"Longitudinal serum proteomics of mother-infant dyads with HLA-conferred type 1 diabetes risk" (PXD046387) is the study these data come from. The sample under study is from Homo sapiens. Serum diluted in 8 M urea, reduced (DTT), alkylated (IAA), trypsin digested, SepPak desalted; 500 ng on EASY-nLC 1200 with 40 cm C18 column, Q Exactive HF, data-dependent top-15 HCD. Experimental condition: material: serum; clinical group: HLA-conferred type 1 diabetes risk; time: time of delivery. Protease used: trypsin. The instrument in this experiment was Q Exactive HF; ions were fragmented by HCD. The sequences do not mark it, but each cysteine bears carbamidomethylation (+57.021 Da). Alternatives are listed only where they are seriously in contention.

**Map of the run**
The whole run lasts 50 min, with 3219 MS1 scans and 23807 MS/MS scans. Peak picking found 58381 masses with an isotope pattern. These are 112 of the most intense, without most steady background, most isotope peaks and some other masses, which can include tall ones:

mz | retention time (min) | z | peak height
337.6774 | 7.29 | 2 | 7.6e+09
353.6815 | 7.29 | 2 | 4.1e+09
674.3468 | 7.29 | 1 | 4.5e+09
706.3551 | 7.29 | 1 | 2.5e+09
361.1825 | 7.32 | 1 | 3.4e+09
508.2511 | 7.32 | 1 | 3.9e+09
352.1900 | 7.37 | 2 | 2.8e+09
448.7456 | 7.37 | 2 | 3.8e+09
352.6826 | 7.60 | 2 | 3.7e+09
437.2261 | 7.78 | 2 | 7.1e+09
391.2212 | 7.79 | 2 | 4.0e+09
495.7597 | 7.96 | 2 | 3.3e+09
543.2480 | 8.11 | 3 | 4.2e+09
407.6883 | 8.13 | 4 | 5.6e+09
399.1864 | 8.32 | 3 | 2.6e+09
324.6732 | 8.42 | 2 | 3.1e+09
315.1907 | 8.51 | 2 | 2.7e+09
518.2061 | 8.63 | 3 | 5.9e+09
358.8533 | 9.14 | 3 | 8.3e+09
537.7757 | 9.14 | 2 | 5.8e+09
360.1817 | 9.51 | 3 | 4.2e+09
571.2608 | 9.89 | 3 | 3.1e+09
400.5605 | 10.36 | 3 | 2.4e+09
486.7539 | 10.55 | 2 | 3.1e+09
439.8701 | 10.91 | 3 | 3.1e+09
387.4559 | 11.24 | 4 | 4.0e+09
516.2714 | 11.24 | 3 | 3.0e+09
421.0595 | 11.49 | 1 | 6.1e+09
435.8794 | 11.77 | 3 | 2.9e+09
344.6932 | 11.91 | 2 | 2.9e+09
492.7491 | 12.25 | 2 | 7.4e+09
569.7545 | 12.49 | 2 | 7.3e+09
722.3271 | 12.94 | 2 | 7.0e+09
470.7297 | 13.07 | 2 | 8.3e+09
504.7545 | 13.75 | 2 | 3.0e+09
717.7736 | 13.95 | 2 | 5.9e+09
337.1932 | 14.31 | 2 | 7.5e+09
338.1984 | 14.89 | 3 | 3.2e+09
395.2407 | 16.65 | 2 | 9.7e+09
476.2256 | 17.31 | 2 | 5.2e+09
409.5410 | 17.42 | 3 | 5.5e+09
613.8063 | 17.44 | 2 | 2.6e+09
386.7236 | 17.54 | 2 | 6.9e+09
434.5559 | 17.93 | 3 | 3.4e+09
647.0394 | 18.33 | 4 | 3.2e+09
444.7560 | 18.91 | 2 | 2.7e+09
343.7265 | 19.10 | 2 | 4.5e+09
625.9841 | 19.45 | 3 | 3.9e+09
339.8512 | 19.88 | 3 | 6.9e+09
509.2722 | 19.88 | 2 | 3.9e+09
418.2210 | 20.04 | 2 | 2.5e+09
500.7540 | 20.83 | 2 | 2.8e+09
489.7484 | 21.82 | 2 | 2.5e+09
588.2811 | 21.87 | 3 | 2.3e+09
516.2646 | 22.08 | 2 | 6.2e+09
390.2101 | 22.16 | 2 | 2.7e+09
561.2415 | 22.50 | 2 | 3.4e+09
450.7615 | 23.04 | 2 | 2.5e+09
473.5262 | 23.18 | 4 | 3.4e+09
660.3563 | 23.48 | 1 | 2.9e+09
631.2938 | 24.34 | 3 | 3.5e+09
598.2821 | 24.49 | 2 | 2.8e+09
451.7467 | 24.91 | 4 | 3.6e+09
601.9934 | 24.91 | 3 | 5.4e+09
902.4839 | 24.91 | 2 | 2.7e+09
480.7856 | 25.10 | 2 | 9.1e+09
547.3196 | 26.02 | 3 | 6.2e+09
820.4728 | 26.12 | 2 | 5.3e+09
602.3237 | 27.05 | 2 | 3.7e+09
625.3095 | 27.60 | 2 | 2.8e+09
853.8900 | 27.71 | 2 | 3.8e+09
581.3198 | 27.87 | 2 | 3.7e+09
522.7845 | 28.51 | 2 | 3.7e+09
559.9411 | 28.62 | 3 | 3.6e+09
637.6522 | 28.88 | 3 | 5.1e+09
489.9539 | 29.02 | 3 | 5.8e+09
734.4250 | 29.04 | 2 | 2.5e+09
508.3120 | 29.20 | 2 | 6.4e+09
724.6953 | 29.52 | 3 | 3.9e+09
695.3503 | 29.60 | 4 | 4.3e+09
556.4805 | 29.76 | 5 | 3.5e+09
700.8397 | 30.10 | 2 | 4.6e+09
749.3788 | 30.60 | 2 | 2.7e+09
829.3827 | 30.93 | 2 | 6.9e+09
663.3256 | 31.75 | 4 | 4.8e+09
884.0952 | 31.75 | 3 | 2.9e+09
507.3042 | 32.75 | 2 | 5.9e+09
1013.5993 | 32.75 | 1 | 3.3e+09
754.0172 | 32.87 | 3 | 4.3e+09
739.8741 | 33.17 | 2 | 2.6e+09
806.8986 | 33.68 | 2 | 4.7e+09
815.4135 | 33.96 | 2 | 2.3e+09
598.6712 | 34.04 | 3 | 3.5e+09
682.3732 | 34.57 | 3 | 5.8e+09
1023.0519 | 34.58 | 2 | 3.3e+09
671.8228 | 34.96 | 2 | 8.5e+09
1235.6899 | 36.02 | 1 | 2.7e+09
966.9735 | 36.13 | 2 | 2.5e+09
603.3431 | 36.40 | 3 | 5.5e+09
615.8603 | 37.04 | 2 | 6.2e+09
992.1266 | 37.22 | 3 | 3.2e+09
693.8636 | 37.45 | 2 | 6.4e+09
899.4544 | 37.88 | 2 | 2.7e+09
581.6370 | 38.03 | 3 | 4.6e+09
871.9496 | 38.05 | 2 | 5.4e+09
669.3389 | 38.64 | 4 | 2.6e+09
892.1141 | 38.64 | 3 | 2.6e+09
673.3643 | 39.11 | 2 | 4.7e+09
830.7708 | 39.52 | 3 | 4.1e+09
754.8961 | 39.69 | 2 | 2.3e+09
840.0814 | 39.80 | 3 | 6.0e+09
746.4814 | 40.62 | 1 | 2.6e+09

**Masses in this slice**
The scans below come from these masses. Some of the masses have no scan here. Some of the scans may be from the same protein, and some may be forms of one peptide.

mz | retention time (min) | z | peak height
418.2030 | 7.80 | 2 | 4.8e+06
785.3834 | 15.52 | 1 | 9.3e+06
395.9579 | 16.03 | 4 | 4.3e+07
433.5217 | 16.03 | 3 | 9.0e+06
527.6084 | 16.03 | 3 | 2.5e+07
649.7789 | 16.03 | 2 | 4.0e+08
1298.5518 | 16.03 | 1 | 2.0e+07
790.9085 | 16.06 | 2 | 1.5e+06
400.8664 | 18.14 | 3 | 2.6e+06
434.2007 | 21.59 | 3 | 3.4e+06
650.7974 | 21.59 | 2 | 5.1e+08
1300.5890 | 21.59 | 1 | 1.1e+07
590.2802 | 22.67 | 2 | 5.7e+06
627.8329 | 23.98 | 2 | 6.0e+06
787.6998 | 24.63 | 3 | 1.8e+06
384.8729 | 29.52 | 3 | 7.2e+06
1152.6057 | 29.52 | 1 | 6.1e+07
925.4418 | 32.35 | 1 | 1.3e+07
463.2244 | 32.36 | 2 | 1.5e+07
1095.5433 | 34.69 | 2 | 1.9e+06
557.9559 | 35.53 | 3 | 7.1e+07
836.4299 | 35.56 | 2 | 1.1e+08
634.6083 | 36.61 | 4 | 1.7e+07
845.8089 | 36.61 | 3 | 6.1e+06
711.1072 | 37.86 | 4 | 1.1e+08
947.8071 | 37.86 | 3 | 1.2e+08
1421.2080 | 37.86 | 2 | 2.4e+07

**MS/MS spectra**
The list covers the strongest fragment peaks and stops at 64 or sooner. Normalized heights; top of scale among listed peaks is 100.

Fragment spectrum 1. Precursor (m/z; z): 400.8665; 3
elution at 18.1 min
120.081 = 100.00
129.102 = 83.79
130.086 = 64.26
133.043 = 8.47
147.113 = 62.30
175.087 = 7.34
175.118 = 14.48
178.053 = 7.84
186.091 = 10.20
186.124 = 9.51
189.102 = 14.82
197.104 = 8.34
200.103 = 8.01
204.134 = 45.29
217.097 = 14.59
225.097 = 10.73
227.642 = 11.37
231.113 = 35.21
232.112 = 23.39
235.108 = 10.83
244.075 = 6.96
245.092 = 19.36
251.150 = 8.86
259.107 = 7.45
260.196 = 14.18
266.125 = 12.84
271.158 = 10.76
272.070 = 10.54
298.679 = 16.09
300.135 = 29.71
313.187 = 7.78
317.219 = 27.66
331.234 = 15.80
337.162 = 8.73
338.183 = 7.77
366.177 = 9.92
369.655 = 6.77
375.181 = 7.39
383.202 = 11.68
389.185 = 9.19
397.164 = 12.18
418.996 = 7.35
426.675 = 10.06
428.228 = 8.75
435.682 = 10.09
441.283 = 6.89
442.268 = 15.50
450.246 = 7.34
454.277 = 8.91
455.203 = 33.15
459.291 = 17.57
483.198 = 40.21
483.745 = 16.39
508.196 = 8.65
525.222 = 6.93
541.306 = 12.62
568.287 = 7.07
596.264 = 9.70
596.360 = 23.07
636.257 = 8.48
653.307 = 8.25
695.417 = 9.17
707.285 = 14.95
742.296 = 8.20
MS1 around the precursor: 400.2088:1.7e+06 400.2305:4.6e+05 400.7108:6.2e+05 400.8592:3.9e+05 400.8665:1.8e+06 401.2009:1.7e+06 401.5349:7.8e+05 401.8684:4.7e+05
Proposed peptides:
1. D(-18.01)FTCVHQALK 0.85
2. another sequence or form 0.15
From: Plasma protease C1 inhibitor (SERPING1, P05155)
Peak assignments: 147.113 (y1), 260.196 (y2), 331.234 (y3), 459.291 (y4), 298.679 (y5^2), 695.417 (y6), 428.228 (y7^2), 245.092 (b2), 742.296 (b6), 435.682 (b7^2), 129.102 (y1-H2O), 130.086 (y1-NH3), 441.283 (y4-H2O), 442.268 (y4-NH3), 426.675 (b7-H2O^2), 217.097 (a2), 313.187 (QAL internal), 337.162 (HQA internal), 397.164 (CVH internal), 450.246 (HQAL internal), 525.222 (CVHQ internal), 120.081 (imm F), 133.043 (imm C(cam))

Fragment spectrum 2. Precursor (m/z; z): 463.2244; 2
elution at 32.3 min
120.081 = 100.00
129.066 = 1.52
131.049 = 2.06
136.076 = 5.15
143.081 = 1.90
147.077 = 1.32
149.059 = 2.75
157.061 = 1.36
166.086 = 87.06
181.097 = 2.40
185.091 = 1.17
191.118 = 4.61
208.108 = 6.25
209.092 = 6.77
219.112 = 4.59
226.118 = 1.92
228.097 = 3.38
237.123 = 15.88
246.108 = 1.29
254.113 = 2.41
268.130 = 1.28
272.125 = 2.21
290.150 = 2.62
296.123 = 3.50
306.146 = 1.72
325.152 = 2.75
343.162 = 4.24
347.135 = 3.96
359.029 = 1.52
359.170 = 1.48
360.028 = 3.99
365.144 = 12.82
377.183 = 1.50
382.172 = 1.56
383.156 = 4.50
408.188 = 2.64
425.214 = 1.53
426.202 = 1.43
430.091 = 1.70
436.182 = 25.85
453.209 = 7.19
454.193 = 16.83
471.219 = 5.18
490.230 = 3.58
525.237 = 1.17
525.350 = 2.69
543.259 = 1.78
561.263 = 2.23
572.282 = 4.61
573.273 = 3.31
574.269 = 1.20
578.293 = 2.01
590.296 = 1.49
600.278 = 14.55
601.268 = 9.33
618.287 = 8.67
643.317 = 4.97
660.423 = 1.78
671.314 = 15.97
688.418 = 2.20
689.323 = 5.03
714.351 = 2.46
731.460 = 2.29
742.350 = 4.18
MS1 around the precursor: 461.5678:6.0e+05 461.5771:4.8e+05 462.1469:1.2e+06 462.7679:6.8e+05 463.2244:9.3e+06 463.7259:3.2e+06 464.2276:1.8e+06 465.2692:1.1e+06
Proposed peptides:
1. QPSSAFAAF 0.99
From: Complement C3 (C3, P01024)
Peak assignments: 166.086 (y1), 237.123 (y2), 226.118 (b2), 471.219 (b5), 618.287 (b6), 689.323 (b7), 219.112 (y2-H2O), 290.150 (y3-H2O), 208.108 (b2-H2O), 209.092 (b2-NH3), 296.123 (b3-NH3), 382.172 (b4-H2O), 383.156 (b4-NH3), 453.209 (b5-H2O), 454.193 (b5-NH3), 600.278 (b6-H2O), 671.314 (b7-H2O), 742.350 (b8-H2O), 590.296 (a6), 143.081 (AA internal), 185.091 (PS internal), 228.097 (SSA-H2O internal), 246.108 (SSA internal), 254.113 (PSS-H2O internal), 272.125 (PSS internal), 306.146 (SAF internal), 343.162 (PSSA internal), 377.183 (SAFA internal), 490.230 (PSSAF internal), 561.263 (PSSAFA internal), 120.081 (imm F)

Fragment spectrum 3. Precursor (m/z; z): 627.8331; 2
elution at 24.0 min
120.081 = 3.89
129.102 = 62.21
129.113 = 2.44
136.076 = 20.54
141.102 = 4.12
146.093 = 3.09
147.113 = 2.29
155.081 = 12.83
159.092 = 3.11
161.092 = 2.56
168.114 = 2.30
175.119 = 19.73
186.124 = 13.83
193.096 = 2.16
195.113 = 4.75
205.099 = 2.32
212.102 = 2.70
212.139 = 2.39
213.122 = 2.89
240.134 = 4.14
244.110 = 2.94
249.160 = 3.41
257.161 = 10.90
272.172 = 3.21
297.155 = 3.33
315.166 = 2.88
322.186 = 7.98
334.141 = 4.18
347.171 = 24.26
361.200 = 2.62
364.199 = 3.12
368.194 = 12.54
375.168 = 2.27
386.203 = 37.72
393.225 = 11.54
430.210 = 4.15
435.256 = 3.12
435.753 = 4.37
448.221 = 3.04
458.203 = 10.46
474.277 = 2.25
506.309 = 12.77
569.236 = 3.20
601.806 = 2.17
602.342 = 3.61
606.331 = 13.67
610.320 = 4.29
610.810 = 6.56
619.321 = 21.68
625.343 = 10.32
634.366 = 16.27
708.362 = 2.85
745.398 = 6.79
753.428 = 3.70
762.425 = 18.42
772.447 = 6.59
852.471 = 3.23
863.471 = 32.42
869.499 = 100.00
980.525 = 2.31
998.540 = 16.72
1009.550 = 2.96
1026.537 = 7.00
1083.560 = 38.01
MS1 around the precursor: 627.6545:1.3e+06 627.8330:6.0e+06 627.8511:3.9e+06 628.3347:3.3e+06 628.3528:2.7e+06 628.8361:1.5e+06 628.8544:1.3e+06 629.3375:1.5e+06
Proposed peptides:
1. (+43.01)-KGYTQQLAFR 0.85
2. another sequence or form 0.15
From: Complement C3 (C3, P01024)
Peak assignments: 175.119 (y1), 322.186 (y2), 393.225 (y3), 506.309 (y4), 634.366 (y5), 762.425 (y6), 863.471 (y7), 1026.537 (y8), 1083.560 (y9), 745.398 (y6-NH3), 212.102 (b2-NH3), 375.168 (b3-NH3), 364.199 (a3), 619.321 (precursor-NH3^2), 120.081 (imm F), 129.113 (imm R), 136.076 (imm Y)

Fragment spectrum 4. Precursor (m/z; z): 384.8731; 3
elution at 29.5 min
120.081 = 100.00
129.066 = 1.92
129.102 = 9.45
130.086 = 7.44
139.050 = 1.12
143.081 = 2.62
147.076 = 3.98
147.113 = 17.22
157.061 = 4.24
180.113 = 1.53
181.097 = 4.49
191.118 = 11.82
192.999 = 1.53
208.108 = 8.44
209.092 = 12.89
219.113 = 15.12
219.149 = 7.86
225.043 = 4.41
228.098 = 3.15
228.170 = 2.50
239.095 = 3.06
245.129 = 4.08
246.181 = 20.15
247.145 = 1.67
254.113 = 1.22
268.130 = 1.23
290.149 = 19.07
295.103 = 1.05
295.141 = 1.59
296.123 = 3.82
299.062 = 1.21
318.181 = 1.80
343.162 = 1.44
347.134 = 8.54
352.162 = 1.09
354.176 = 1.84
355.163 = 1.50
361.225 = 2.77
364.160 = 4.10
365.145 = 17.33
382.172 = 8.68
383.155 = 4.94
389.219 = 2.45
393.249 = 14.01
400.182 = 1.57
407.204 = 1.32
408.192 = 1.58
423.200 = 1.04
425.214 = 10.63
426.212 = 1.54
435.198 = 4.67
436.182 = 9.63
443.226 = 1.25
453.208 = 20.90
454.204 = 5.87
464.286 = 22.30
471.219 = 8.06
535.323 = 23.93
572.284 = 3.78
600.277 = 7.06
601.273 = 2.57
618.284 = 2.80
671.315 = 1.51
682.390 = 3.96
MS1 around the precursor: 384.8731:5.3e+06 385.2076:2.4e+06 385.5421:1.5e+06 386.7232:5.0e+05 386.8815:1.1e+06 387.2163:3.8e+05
Relative to scan 2, the neutral mass is about 227.16 Da heavier. Shared peaks include scan 2's b5 and b6. Shifted by that mass: scan 2's y1 to 393.249 (y3 here), y2 to 464.286 (y4 here).
Proposed peptides:
1. QPSSAFAAFVK 0.99
From: Complement C3 (C3, P01024)
Peak assignments: 147.113 (y1), 246.181 (y2), 393.249 (y3), 464.286 (y4), 535.323 (y5), 682.390 (y6), 400.182 (b4), 471.219 (b5), 618.284 (b6), 129.102 (y1-H2O), 130.086 (y1-NH3), 228.170 (y2-H2O), 208.108 (b2-H2O), 209.092 (b2-NH3), 295.141 (b3-H2O), 296.123 (b3-NH3), 382.172 (b4-H2O), 383.155 (b4-NH3), 453.208 (b5-H2O), 600.277 (b6-H2O), 671.315 (b7-H2O), 443.226 (a5), 143.081 (AA internal), 191.118 (AF-CO internal), 219.113 (AF internal), 219.149 (FV-CO internal), 247.145 (FV internal), 290.149 (AFA internal), 318.181 (AFV internal), 343.162 (PSSA internal), 389.219 (AAFV internal), 120.081 (imm F)

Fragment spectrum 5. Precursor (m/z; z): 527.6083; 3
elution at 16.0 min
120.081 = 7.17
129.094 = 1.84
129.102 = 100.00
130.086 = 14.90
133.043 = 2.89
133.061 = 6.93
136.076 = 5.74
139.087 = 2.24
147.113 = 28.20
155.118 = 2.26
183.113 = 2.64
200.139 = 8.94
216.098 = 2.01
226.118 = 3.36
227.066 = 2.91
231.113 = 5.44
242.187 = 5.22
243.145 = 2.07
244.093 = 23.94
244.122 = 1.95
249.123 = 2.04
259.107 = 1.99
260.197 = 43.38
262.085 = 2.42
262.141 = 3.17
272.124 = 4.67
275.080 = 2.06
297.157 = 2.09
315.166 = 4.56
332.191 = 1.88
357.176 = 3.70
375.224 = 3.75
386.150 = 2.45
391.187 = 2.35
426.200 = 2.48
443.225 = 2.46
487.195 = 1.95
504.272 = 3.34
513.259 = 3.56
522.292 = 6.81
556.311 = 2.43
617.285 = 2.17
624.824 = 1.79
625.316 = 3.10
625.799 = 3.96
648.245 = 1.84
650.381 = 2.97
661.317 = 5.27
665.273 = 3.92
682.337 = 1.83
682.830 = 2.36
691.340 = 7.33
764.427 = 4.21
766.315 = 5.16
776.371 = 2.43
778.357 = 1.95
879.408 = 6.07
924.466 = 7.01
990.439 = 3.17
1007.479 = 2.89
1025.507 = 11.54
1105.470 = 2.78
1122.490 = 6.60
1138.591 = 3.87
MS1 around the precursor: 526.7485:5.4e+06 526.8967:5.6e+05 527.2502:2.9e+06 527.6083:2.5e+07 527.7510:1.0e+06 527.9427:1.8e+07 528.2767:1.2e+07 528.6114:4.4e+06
Proposed peptides:
1. AKDQLTCNKFDLK 0.99
From: Complement C3 (C3, P01024)
Peak assignments: 147.113 (y1), 260.197 (y2), 375.224 (y3), 522.292 (y4), 650.381 (y5), 764.427 (y6), 924.466 (y7), 1025.507 (y8), 513.259 (y8^2), 1138.591 (y9), 691.340 (y11^2), 200.139 (b2), 315.166 (b3), 443.225 (b4), 556.311 (b5), 661.317 (b11^2), 129.102 (y1-H2O), 130.086 (y1-NH3), 242.187 (y2-H2O), 624.824 (y10-H2O^2), 625.316 (y10-NH3^2), 682.337 (y11-H2O^2), 682.830 (y11-NH3^2), 183.113 (b2-NH3), 297.157 (b3-H2O), 426.200 (b4-NH3), 216.098 (DQ-CO internal), 243.145 (NK internal), 244.093 (DQ internal), 262.085 (TC internal), 275.080 (CN internal), 357.176 (DQL internal), 120.081 (imm F), 133.043 (imm C(cam))

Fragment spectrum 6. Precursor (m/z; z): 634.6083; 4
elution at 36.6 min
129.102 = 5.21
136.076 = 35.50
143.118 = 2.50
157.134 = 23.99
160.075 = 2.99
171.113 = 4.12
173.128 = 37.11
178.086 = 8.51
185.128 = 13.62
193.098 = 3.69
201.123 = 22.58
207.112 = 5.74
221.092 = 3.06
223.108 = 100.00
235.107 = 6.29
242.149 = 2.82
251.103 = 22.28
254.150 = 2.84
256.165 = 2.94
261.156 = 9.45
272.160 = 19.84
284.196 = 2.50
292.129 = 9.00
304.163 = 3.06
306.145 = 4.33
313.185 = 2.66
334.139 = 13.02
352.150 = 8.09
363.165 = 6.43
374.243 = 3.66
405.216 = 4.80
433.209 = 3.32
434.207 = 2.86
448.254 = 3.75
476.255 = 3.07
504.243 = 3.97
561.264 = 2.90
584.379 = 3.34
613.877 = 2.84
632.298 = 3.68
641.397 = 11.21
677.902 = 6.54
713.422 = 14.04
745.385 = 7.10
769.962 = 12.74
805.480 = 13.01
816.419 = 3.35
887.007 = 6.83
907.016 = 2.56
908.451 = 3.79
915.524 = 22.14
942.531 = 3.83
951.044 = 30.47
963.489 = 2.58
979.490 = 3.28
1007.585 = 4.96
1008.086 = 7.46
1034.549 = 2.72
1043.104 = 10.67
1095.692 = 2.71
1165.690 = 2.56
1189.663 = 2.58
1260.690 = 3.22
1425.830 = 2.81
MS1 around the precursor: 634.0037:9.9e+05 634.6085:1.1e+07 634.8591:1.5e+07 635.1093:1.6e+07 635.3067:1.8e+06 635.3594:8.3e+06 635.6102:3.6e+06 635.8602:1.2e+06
Proposed peptides:
1. SYTVAIAGYALAQMGRLKGPLLNK 0.99
From: Complement C3 (C3, P01024)
Peak assignments: 261.156 (y2), 374.243 (y3), 584.379 (y5), 641.397 (y6), 1095.692 (y10), 613.877 (y11^2), 677.902 (y12^2), 1425.830 (y13), 713.422 (y13^2), 769.962 (y14^2), 805.480 (y15^2), 887.007 (y16^2), 915.524 (y17^2), 951.044 (y18^2), 1007.585 (y19^2), 1043.104 (y20^2), 251.103 (b2), 352.150 (b3), 129.102 (y1-H2O), 907.016 (y17-NH3^2), 942.531 (y18-NH3^2), 334.139 (b3-H2O), 433.209 (b4-H2O), 504.243 (b5-H2O), 745.385 (b8-H2O), 908.451 (b9-H2O), 979.490 (b10-H2O), 223.108 (a2), 143.118 (VA-CO internal), 157.134 (AI-CO internal), 171.113 (VA internal), 173.128 (TV-CO internal), 185.128 (AI internal), 193.098 (GY-CO internal), 201.123 (TV internal), 207.112 (YA-CO internal), 221.092 (GY internal), 235.107 (YA internal), 242.149 (IAG internal), 254.150 (TVA-H2O internal), 256.165 (AIA internal), 272.160 (TVA internal), 284.196 (VAI internal), 292.129 (AGY internal), 313.185 (LAQ internal), 363.165 (AGYA internal), 405.216 (IAGY internal), 136.076 (imm Y), 1008.086 (y19^2 13C)

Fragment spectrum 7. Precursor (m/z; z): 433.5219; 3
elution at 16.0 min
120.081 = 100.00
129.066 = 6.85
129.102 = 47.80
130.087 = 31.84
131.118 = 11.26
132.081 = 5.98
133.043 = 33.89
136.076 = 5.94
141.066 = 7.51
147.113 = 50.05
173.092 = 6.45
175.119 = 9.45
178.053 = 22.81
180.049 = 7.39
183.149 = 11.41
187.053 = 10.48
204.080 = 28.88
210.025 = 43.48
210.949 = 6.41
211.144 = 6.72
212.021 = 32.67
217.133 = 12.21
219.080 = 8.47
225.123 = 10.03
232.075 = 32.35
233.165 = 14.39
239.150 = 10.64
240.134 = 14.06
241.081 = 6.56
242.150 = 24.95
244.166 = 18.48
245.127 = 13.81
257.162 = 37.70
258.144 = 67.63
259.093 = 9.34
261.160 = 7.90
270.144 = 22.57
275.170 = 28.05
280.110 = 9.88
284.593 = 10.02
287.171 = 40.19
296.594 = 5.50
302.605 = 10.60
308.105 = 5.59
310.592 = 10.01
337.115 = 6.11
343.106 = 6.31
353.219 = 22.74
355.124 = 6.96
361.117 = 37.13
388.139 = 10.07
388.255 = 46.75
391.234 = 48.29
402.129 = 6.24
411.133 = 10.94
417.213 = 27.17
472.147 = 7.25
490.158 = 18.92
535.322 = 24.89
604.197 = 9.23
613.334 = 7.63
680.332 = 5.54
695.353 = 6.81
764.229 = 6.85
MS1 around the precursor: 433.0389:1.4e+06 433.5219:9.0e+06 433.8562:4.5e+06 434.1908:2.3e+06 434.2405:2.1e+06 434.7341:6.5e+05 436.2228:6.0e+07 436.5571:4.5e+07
Proposed peptides:
1. CAEENCFIQK 0.99
From: Complement C3 (C3, P01024)
Peak assignments: 147.113 (y1), 275.170 (y2), 388.255 (y3), 535.322 (y4), 695.353 (y5), 232.075 (b2), 361.117 (b3), 490.158 (b4), 604.197 (b5), 764.229 (b6), 129.102 (y1-H2O), 130.087 (y1-NH3), 257.162 (y2-H2O), 258.144 (y2-NH3), 343.106 (b3-H2O), 472.147 (b4-H2O), 133.043 (a1), 204.080 (a2), 233.165 (FI-CO internal), 241.081 (EE-H2O internal), 242.150 (IQ internal), 259.093 (EE internal), 261.160 (FI internal), 280.110 (CF-CO internal), 308.105 (CF internal), 120.081 (imm F)

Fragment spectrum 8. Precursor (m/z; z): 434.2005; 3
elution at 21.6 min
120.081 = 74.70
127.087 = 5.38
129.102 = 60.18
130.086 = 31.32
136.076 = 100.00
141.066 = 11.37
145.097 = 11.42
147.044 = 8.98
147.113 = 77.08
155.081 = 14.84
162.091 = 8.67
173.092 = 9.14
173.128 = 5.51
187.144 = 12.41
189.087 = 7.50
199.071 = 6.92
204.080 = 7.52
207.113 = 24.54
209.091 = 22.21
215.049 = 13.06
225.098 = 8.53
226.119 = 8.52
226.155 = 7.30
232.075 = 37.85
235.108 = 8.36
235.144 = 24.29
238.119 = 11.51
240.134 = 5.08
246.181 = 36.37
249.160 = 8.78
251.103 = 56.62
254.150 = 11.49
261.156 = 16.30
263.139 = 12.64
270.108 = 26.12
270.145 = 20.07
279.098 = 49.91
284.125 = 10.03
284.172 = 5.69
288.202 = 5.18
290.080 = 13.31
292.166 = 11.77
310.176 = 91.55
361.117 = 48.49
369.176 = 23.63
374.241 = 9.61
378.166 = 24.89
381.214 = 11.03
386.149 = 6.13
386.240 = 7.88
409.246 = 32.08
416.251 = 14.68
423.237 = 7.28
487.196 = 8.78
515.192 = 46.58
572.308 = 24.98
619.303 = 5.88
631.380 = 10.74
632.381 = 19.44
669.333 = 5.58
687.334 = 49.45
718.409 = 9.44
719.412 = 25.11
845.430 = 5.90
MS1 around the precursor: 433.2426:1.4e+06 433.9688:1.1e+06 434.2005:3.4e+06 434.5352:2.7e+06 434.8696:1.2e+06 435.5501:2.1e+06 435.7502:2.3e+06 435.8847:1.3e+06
Proposed peptides:
1. ACEPGVDYVYK 0.99
From: Complement C3 (C3, P01024)
Peak assignments: 147.113 (y1), 310.176 (y2), 409.246 (y3), 572.308 (y4), 687.334 (y5), 232.075 (b2), 361.117 (b3), 515.192 (b5), 129.102 (y1-H2O), 130.086 (y1-NH3), 292.166 (y2-H2O), 204.080 (a2), 487.196 (a5), 254.150 (PGV internal), 284.125 (EPG internal), 369.176 (PGVD internal), 378.166 (VDY internal), 136.076 (imm Y)

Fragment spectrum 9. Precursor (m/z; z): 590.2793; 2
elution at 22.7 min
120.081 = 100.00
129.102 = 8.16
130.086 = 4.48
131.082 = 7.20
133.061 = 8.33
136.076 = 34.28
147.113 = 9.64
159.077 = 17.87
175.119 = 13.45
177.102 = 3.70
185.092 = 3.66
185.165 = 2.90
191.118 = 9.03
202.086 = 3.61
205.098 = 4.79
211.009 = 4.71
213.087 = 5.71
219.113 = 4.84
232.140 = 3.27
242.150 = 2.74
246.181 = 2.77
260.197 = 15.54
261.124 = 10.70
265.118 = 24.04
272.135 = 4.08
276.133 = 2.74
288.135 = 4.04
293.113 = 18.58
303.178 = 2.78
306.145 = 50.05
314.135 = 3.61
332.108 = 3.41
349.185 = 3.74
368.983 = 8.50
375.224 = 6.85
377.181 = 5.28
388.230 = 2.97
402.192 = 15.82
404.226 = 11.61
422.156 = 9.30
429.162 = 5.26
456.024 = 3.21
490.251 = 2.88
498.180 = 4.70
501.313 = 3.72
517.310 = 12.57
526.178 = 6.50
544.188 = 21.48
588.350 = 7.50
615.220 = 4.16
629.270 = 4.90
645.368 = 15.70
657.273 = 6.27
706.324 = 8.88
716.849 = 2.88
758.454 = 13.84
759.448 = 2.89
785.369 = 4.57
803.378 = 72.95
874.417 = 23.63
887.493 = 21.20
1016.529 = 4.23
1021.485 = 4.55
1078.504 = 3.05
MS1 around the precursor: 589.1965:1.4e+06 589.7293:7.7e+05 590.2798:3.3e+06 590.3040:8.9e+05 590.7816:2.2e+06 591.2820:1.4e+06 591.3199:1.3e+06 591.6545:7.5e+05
Proposed peptides:
1. TGFAPDTDDLK 0.99
From: Complement C3 (C3, P01024)
Peak assignments: 147.113 (y1), 260.197 (y2), 375.224 (y3), 490.251 (y4), 706.324 (y6), 803.378 (y7), 402.192 (y7^2), 874.417 (y8), 1021.485 (y9), 1078.504 (y10), 159.077 (b2), 306.145 (b3), 377.181 (b4), 129.102 (y1-H2O), 130.086 (y1-NH3), 785.369 (y7-H2O), 288.135 (b3-H2O), 131.082 (a2), 349.185 (a4), 177.102 (GF-CO internal), 185.092 (PD-CO internal), 191.118 (FA-CO internal), 205.098 (GF internal), 213.087 (PD internal), 219.113 (FA internal), 276.133 (GFA internal), 314.135 (PDT internal), 332.108 (DTD internal), 429.162 (PDTD internal), 544.188 (PDTDD internal), 657.273 (PDTDDL internal), 120.081 (imm F)

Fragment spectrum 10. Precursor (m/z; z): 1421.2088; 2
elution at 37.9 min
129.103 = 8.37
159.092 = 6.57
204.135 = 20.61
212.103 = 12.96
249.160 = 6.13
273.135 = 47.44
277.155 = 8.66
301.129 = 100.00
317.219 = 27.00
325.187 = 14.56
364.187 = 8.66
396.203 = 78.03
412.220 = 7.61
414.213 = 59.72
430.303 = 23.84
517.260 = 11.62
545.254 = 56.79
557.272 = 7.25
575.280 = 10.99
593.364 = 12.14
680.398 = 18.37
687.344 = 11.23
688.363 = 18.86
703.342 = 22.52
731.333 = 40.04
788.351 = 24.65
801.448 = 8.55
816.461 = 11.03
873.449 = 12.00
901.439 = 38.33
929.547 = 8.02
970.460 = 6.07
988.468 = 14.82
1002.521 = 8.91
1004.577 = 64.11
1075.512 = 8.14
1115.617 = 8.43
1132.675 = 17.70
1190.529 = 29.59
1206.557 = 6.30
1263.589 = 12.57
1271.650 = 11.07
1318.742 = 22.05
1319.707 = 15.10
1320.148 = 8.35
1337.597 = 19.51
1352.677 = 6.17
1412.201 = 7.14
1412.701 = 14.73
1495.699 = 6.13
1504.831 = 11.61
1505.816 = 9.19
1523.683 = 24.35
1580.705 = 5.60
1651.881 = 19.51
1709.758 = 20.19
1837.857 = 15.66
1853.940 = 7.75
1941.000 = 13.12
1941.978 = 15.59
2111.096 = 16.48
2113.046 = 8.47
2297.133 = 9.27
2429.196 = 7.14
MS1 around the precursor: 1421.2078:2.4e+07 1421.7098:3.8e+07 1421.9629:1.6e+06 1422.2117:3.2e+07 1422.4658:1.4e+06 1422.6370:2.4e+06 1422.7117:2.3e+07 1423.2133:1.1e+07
Proposed peptides:
1. HYLMWGLSSDFWGEKPNLSYIIGK 0.99
From: Complement C3 (C3, P01024)
Peak assignments: 204.135 (y2), 317.219 (y3), 430.303 (y4), 593.364 (y5), 680.398 (y6), 1004.577 (y9), 1132.675 (y10), 1318.742 (y12), 1504.831 (y13), 1651.881 (y14), 1853.940 (y16), 1941.000 (y17), 2111.096 (y19), 2297.133 (y20), 1352.677 (y23^2), 301.129 (b2), 414.213 (b3), 545.254 (b4), 731.333 (b5), 788.351 (b6), 901.439 (b7), 988.468 (b8), 1075.512 (b9), 1190.529 (b10), 1337.597 (b11), 1523.683 (b12), 1580.705 (b13), 1709.758 (b14), 1837.857 (b15), 1206.557 (b20^2), 129.103 (y1-H2O), 396.203 (b3-H2O), 970.460 (b8-H2O), 273.135 (a2), 517.260 (a4), 703.342 (a5), 873.449 (a7), 1412.201 (precursor-H2O^2), 1412.701 (precursor-NH3^2), 212.103 (PN internal), 249.160 (YL-CO internal), 277.155 (YL internal), 325.187 (PNL internal), 364.187 (LSY internal), 412.220 (GEKP internal), 575.280 (PNLSY internal), 688.363 (PNLSYI internal), 159.092 (imm W)

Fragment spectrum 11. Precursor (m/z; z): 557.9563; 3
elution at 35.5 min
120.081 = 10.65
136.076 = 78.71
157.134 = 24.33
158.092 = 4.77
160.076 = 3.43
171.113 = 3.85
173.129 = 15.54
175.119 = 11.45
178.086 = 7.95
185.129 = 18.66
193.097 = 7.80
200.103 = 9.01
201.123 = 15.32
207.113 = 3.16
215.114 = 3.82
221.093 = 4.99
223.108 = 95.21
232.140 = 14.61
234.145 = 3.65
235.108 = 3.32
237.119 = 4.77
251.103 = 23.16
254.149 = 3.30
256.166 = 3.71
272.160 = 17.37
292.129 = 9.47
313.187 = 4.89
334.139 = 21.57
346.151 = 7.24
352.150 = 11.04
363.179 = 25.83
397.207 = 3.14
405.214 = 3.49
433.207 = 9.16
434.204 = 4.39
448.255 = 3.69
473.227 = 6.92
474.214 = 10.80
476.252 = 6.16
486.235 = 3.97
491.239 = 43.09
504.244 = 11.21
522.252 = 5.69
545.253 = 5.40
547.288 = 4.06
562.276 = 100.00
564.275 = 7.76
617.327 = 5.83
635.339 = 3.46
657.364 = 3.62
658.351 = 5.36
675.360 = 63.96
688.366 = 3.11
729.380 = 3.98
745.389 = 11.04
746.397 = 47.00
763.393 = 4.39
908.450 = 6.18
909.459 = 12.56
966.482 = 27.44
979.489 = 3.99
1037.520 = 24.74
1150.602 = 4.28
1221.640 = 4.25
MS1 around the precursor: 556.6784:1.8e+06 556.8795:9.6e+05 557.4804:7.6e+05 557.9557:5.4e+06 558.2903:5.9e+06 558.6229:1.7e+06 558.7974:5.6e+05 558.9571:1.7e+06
Compared with scan 6, this peptide measures about 863.56 Da lighter. Recurring here: that scan's b2 and b3. Shifted by that mass: scan 6's y10 to 232.140 (y2 here), y13 to 562.276 (y5 here).
Proposed peptides:
1. SYTVAIAGYALAQMGR 0.99
From: Complement C3 (C3, P01024)
Peak assignments: 175.119 (y1), 232.140 (y2), 363.179 (y3), 491.239 (y4), 562.276 (y5), 675.360 (y6), 746.397 (y7), 909.459 (y8), 966.482 (y9), 1037.520 (y10), 1150.602 (y11), 1221.640 (y12), 251.103 (b2), 352.150 (b3), 522.252 (b5), 635.339 (b6), 763.393 (b8), 158.092 (y1-NH3), 215.114 (y2-NH3), 346.151 (y3-NH3), 473.227 (y4-H2O), 474.214 (y4-NH3), 545.253 (y5-NH3), 334.139 (b3-H2O), 433.207 (b4-H2O), 504.244 (b5-H2O), 617.327 (b6-H2O), 688.366 (b7-H2O), 745.389 (b8-H2O), 908.450 (b9-H2O), 979.489 (b10-H2O), 223.108 (a2), 157.134 (AI-CO internal), 171.113 (VA internal), 173.129 (TV-CO internal), 185.129 (AI internal), 193.097 (GY-CO internal), 200.103 (AQ internal), 201.123 (TV internal), 207.113 (YA-CO internal), 221.093 (GY internal), 235.108 (YA internal), 254.149 (TVA-H2O internal), 256.166 (AIA internal), 272.160 (TVA internal), 292.129 (AGY internal), 313.187 (LAQ internal), 405.214 (IAGY internal), 136.076 (imm Y)

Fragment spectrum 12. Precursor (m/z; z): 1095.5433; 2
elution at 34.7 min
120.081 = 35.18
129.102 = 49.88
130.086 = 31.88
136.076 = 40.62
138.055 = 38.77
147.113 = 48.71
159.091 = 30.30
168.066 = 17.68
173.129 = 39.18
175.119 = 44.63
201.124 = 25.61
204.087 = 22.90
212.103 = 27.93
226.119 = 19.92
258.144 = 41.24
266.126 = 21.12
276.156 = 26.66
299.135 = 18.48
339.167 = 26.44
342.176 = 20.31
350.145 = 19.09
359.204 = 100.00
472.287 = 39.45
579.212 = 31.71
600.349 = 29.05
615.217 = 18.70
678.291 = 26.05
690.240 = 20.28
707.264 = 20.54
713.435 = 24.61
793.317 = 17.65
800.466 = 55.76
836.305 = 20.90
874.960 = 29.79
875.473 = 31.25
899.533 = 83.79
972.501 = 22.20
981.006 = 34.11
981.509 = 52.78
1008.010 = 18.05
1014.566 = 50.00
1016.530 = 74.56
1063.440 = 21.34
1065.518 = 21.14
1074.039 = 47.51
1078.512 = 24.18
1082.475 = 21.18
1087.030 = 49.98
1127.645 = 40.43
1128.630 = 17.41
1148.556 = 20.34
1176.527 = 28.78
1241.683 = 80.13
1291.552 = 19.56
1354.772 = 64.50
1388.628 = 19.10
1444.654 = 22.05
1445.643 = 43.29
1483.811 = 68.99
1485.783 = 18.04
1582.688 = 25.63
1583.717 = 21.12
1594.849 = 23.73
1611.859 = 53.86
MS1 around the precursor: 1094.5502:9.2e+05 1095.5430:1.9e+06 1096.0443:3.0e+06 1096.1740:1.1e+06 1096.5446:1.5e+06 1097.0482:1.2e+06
Proposed peptides:
1. (+43.01)-DAPDHQELNLDVSLQLPSR 0.80
2. another sequence or form 0.20
From: Complement C3 (C3, P01024), if the peptide is right
Peak assignments: 175.119 (y1), 359.204 (y3), 472.287 (y4), 600.349 (y5), 713.435 (y6), 800.466 (y7), 899.533 (y8), 1014.566 (y9), 1127.645 (y10), 1241.683 (y11), 1354.772 (y12), 1483.811 (y13), 1611.859 (y14), 874.960 (y15^2), 981.006 (y17^2), 1016.530 (y18^2), 579.212 (b5), 707.264 (b6), 836.305 (b7), 1063.440 (b9), 1176.527 (b10), 1291.552 (b11), 342.176 (y3-NH3), 1594.849 (y14-NH3), 972.501 (y17-NH3^2), 1008.010 (y18-NH3^2), 690.240 (b6-NH3), 299.135 (a3), 1087.030 (precursor-NH3^2), 173.129 (SL-CO internal), 201.124 (SL internal), 266.126 (HQ internal), 350.145 (PDH internal), 981.509 (y17^2 13C)

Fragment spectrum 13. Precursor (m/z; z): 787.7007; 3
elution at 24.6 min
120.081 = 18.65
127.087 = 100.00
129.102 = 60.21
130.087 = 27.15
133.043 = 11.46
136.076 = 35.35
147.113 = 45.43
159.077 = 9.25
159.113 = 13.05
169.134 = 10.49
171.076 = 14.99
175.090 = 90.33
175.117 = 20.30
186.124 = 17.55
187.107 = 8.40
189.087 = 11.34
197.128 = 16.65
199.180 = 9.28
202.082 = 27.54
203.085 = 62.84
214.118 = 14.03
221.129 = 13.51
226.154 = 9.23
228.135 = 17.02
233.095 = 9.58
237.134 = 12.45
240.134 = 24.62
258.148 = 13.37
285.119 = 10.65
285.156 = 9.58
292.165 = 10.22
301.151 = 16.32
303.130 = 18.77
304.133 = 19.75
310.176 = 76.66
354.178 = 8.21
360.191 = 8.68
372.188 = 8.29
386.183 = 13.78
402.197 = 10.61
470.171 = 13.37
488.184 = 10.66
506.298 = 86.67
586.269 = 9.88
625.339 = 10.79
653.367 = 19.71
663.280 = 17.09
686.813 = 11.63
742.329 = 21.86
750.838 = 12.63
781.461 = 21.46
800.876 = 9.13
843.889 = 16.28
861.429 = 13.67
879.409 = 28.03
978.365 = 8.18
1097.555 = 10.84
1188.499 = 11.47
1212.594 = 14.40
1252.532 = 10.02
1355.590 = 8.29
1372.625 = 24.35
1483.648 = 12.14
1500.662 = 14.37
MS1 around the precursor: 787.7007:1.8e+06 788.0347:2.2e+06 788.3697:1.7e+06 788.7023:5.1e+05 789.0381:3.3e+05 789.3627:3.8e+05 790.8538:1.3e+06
Proposed peptides:
1. AMTSNVASVQCDNSDKFPVYK 0.99
From: Platelet glycoprotein Ib alpha chain (GP1BA, P07359)
Peak assignments: 147.113 (y1), 310.176 (y2), 506.298 (y4), 653.367 (y5), 781.461 (y6), 1097.555 (y9), 1212.594 (y10), 1372.625 (y11), 686.813 (y11^2), 1500.662 (y12), 750.838 (y12^2), 843.889 (y14^2), 879.409 (y15^2), 203.085 (b2), 304.133 (b3), 129.102 (y1-H2O), 130.087 (y1-NH3), 292.165 (y2-H2O), 1355.590 (y11-NH3), 1483.648 (y12-NH3), 742.329 (y12-NH3^2), 488.184 (b5-NH3), 586.269 (b6-H2O), 175.090 (a2), 159.077 (AS internal), 159.113 (SV-CO internal), 169.134 (PV-CO internal), 171.076 (TS-H2O internal), 186.124 (NV-CO internal), 187.107 (SV internal), 189.087 (TS internal), 197.128 (PV internal), 202.082 (SN internal), 214.118 (NV internal), 228.135 (VQ internal), 233.095 (MT internal), 285.119 (TSN-H2O internal), 285.156 (NVA internal), 301.151 (SNV internal), 303.130 (TSN internal), 360.191 (PVY internal), 372.188 (SNVA internal), 402.197 (TSNV internal), 120.081 (imm F), 133.043 (imm C(cam)), 136.076 (imm Y)

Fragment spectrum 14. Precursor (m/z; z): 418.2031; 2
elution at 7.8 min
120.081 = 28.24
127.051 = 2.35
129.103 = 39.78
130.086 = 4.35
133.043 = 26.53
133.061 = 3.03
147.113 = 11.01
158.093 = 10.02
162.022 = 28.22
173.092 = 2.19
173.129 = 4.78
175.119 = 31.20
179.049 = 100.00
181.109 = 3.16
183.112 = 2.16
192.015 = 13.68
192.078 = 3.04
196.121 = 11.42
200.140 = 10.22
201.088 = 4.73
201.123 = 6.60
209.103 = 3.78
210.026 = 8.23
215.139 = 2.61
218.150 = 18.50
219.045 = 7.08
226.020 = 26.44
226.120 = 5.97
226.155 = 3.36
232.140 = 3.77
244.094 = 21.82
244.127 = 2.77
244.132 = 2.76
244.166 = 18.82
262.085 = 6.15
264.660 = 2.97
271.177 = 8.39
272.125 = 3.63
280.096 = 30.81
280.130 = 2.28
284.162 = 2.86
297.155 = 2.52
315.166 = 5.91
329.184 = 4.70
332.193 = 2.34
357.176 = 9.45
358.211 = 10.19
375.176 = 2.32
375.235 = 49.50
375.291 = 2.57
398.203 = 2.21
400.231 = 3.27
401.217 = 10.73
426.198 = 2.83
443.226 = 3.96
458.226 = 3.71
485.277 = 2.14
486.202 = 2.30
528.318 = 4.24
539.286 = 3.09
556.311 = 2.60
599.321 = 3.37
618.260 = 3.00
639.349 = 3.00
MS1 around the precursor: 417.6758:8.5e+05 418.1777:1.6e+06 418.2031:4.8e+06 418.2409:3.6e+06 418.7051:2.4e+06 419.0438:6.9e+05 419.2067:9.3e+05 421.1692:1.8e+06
Compared with scan 5, the neutral mass is about 745.41 Da lighter. The peaks in common include scan 5's b2, b3, b4 and b5. Moved by the same mass: scan 5's y7 to 179.049 (y1 here), y8 to 280.096 (y2 here).
Proposed peptides:
1. AKDQLTC 0.98
From: Complement C3 (C3, P01024)
Peak assignments: 179.049 (y1), 280.096 (y2), 200.140 (b2), 315.166 (b3), 443.226 (b4), 556.311 (b5), 329.184 (b6^2), 262.085 (y2-H2O), 375.176 (y3-H2O), 618.260 (y5-H2O), 183.112 (b2-NH3), 297.155 (b3-H2O), 426.198 (b4-NH3), 539.286 (b5-NH3), 639.349 (b6-H2O), 528.318 (a5), 357.176 (DQL internal), 458.226 (DQLT internal), 485.277 (KDQL internal), 133.043 (imm C(cam))

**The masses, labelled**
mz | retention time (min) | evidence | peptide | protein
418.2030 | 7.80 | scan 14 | AKDQLTC | C3
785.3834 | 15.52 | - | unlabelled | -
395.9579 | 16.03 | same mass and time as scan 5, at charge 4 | AKDQLTCNKFDLK | C3
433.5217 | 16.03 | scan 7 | CAEENCFIQK | C3
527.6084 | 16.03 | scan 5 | AKDQLTCNKFDLK | C3
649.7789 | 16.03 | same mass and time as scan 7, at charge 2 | CAEENCFIQK | C3
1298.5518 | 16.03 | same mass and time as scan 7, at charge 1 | CAEENCFIQK | C3
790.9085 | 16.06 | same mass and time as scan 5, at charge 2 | AKDQLTCNKFDLK | C3
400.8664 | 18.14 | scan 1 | D(-18.01)FTCVHQALK | SERPING1
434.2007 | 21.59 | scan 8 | ACEPGVDYVYK | C3
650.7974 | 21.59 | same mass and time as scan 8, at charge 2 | ACEPGVDYVYK | C3
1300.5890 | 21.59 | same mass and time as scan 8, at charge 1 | ACEPGVDYVYK | C3
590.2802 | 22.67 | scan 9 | TGFAPDTDDLK | C3
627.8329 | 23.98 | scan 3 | (+43.01)-KGYTQQLAFR | C3
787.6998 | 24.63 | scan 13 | AMTSNVASVQCDNSDKFPVYK | GP1BA
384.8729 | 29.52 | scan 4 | QPSSAFAAFVK | C3
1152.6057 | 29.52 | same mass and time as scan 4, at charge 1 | QPSSAFAAFVK | C3
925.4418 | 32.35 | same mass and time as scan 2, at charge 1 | QPSSAFAAF | C3
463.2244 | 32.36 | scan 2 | QPSSAFAAF | C3
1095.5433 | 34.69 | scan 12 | (+43.01)-DAPDHQELNLDVSLQLPSR (uncertain) | C3, if the peptide is right
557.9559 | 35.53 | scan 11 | SYTVAIAGYALAQMGR | C3
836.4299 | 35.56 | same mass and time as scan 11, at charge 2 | SYTVAIAGYALAQMGR | C3
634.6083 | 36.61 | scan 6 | SYTVAIAGYALAQMGRLKGPLLNK | C3
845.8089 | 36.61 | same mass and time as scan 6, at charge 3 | SYTVAIAGYALAQMGRLKGPLLNK | C3
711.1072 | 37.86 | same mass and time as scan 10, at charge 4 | HYLMWGLSSDFWGEKPNLSYIIGK | C3
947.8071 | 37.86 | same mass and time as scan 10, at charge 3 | HYLMWGLSSDFWGEKPNLSYIIGK | C3
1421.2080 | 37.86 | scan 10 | HYLMWGLSSDFWGEKPNLSYIIGK | C3

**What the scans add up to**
- Scans 2, 3, 4, 5, 6, 7, 8, 9, 10, 11 and 14: 11 peptides of Complement C3 (C3, P01024). These scans cover residues 1051-1071, 1186-1209, 1352-1364, 1409-1419, 1513-1522, 1536-1546 and 1601-1624 of its 1663 residues. Scan 12 may belong here too.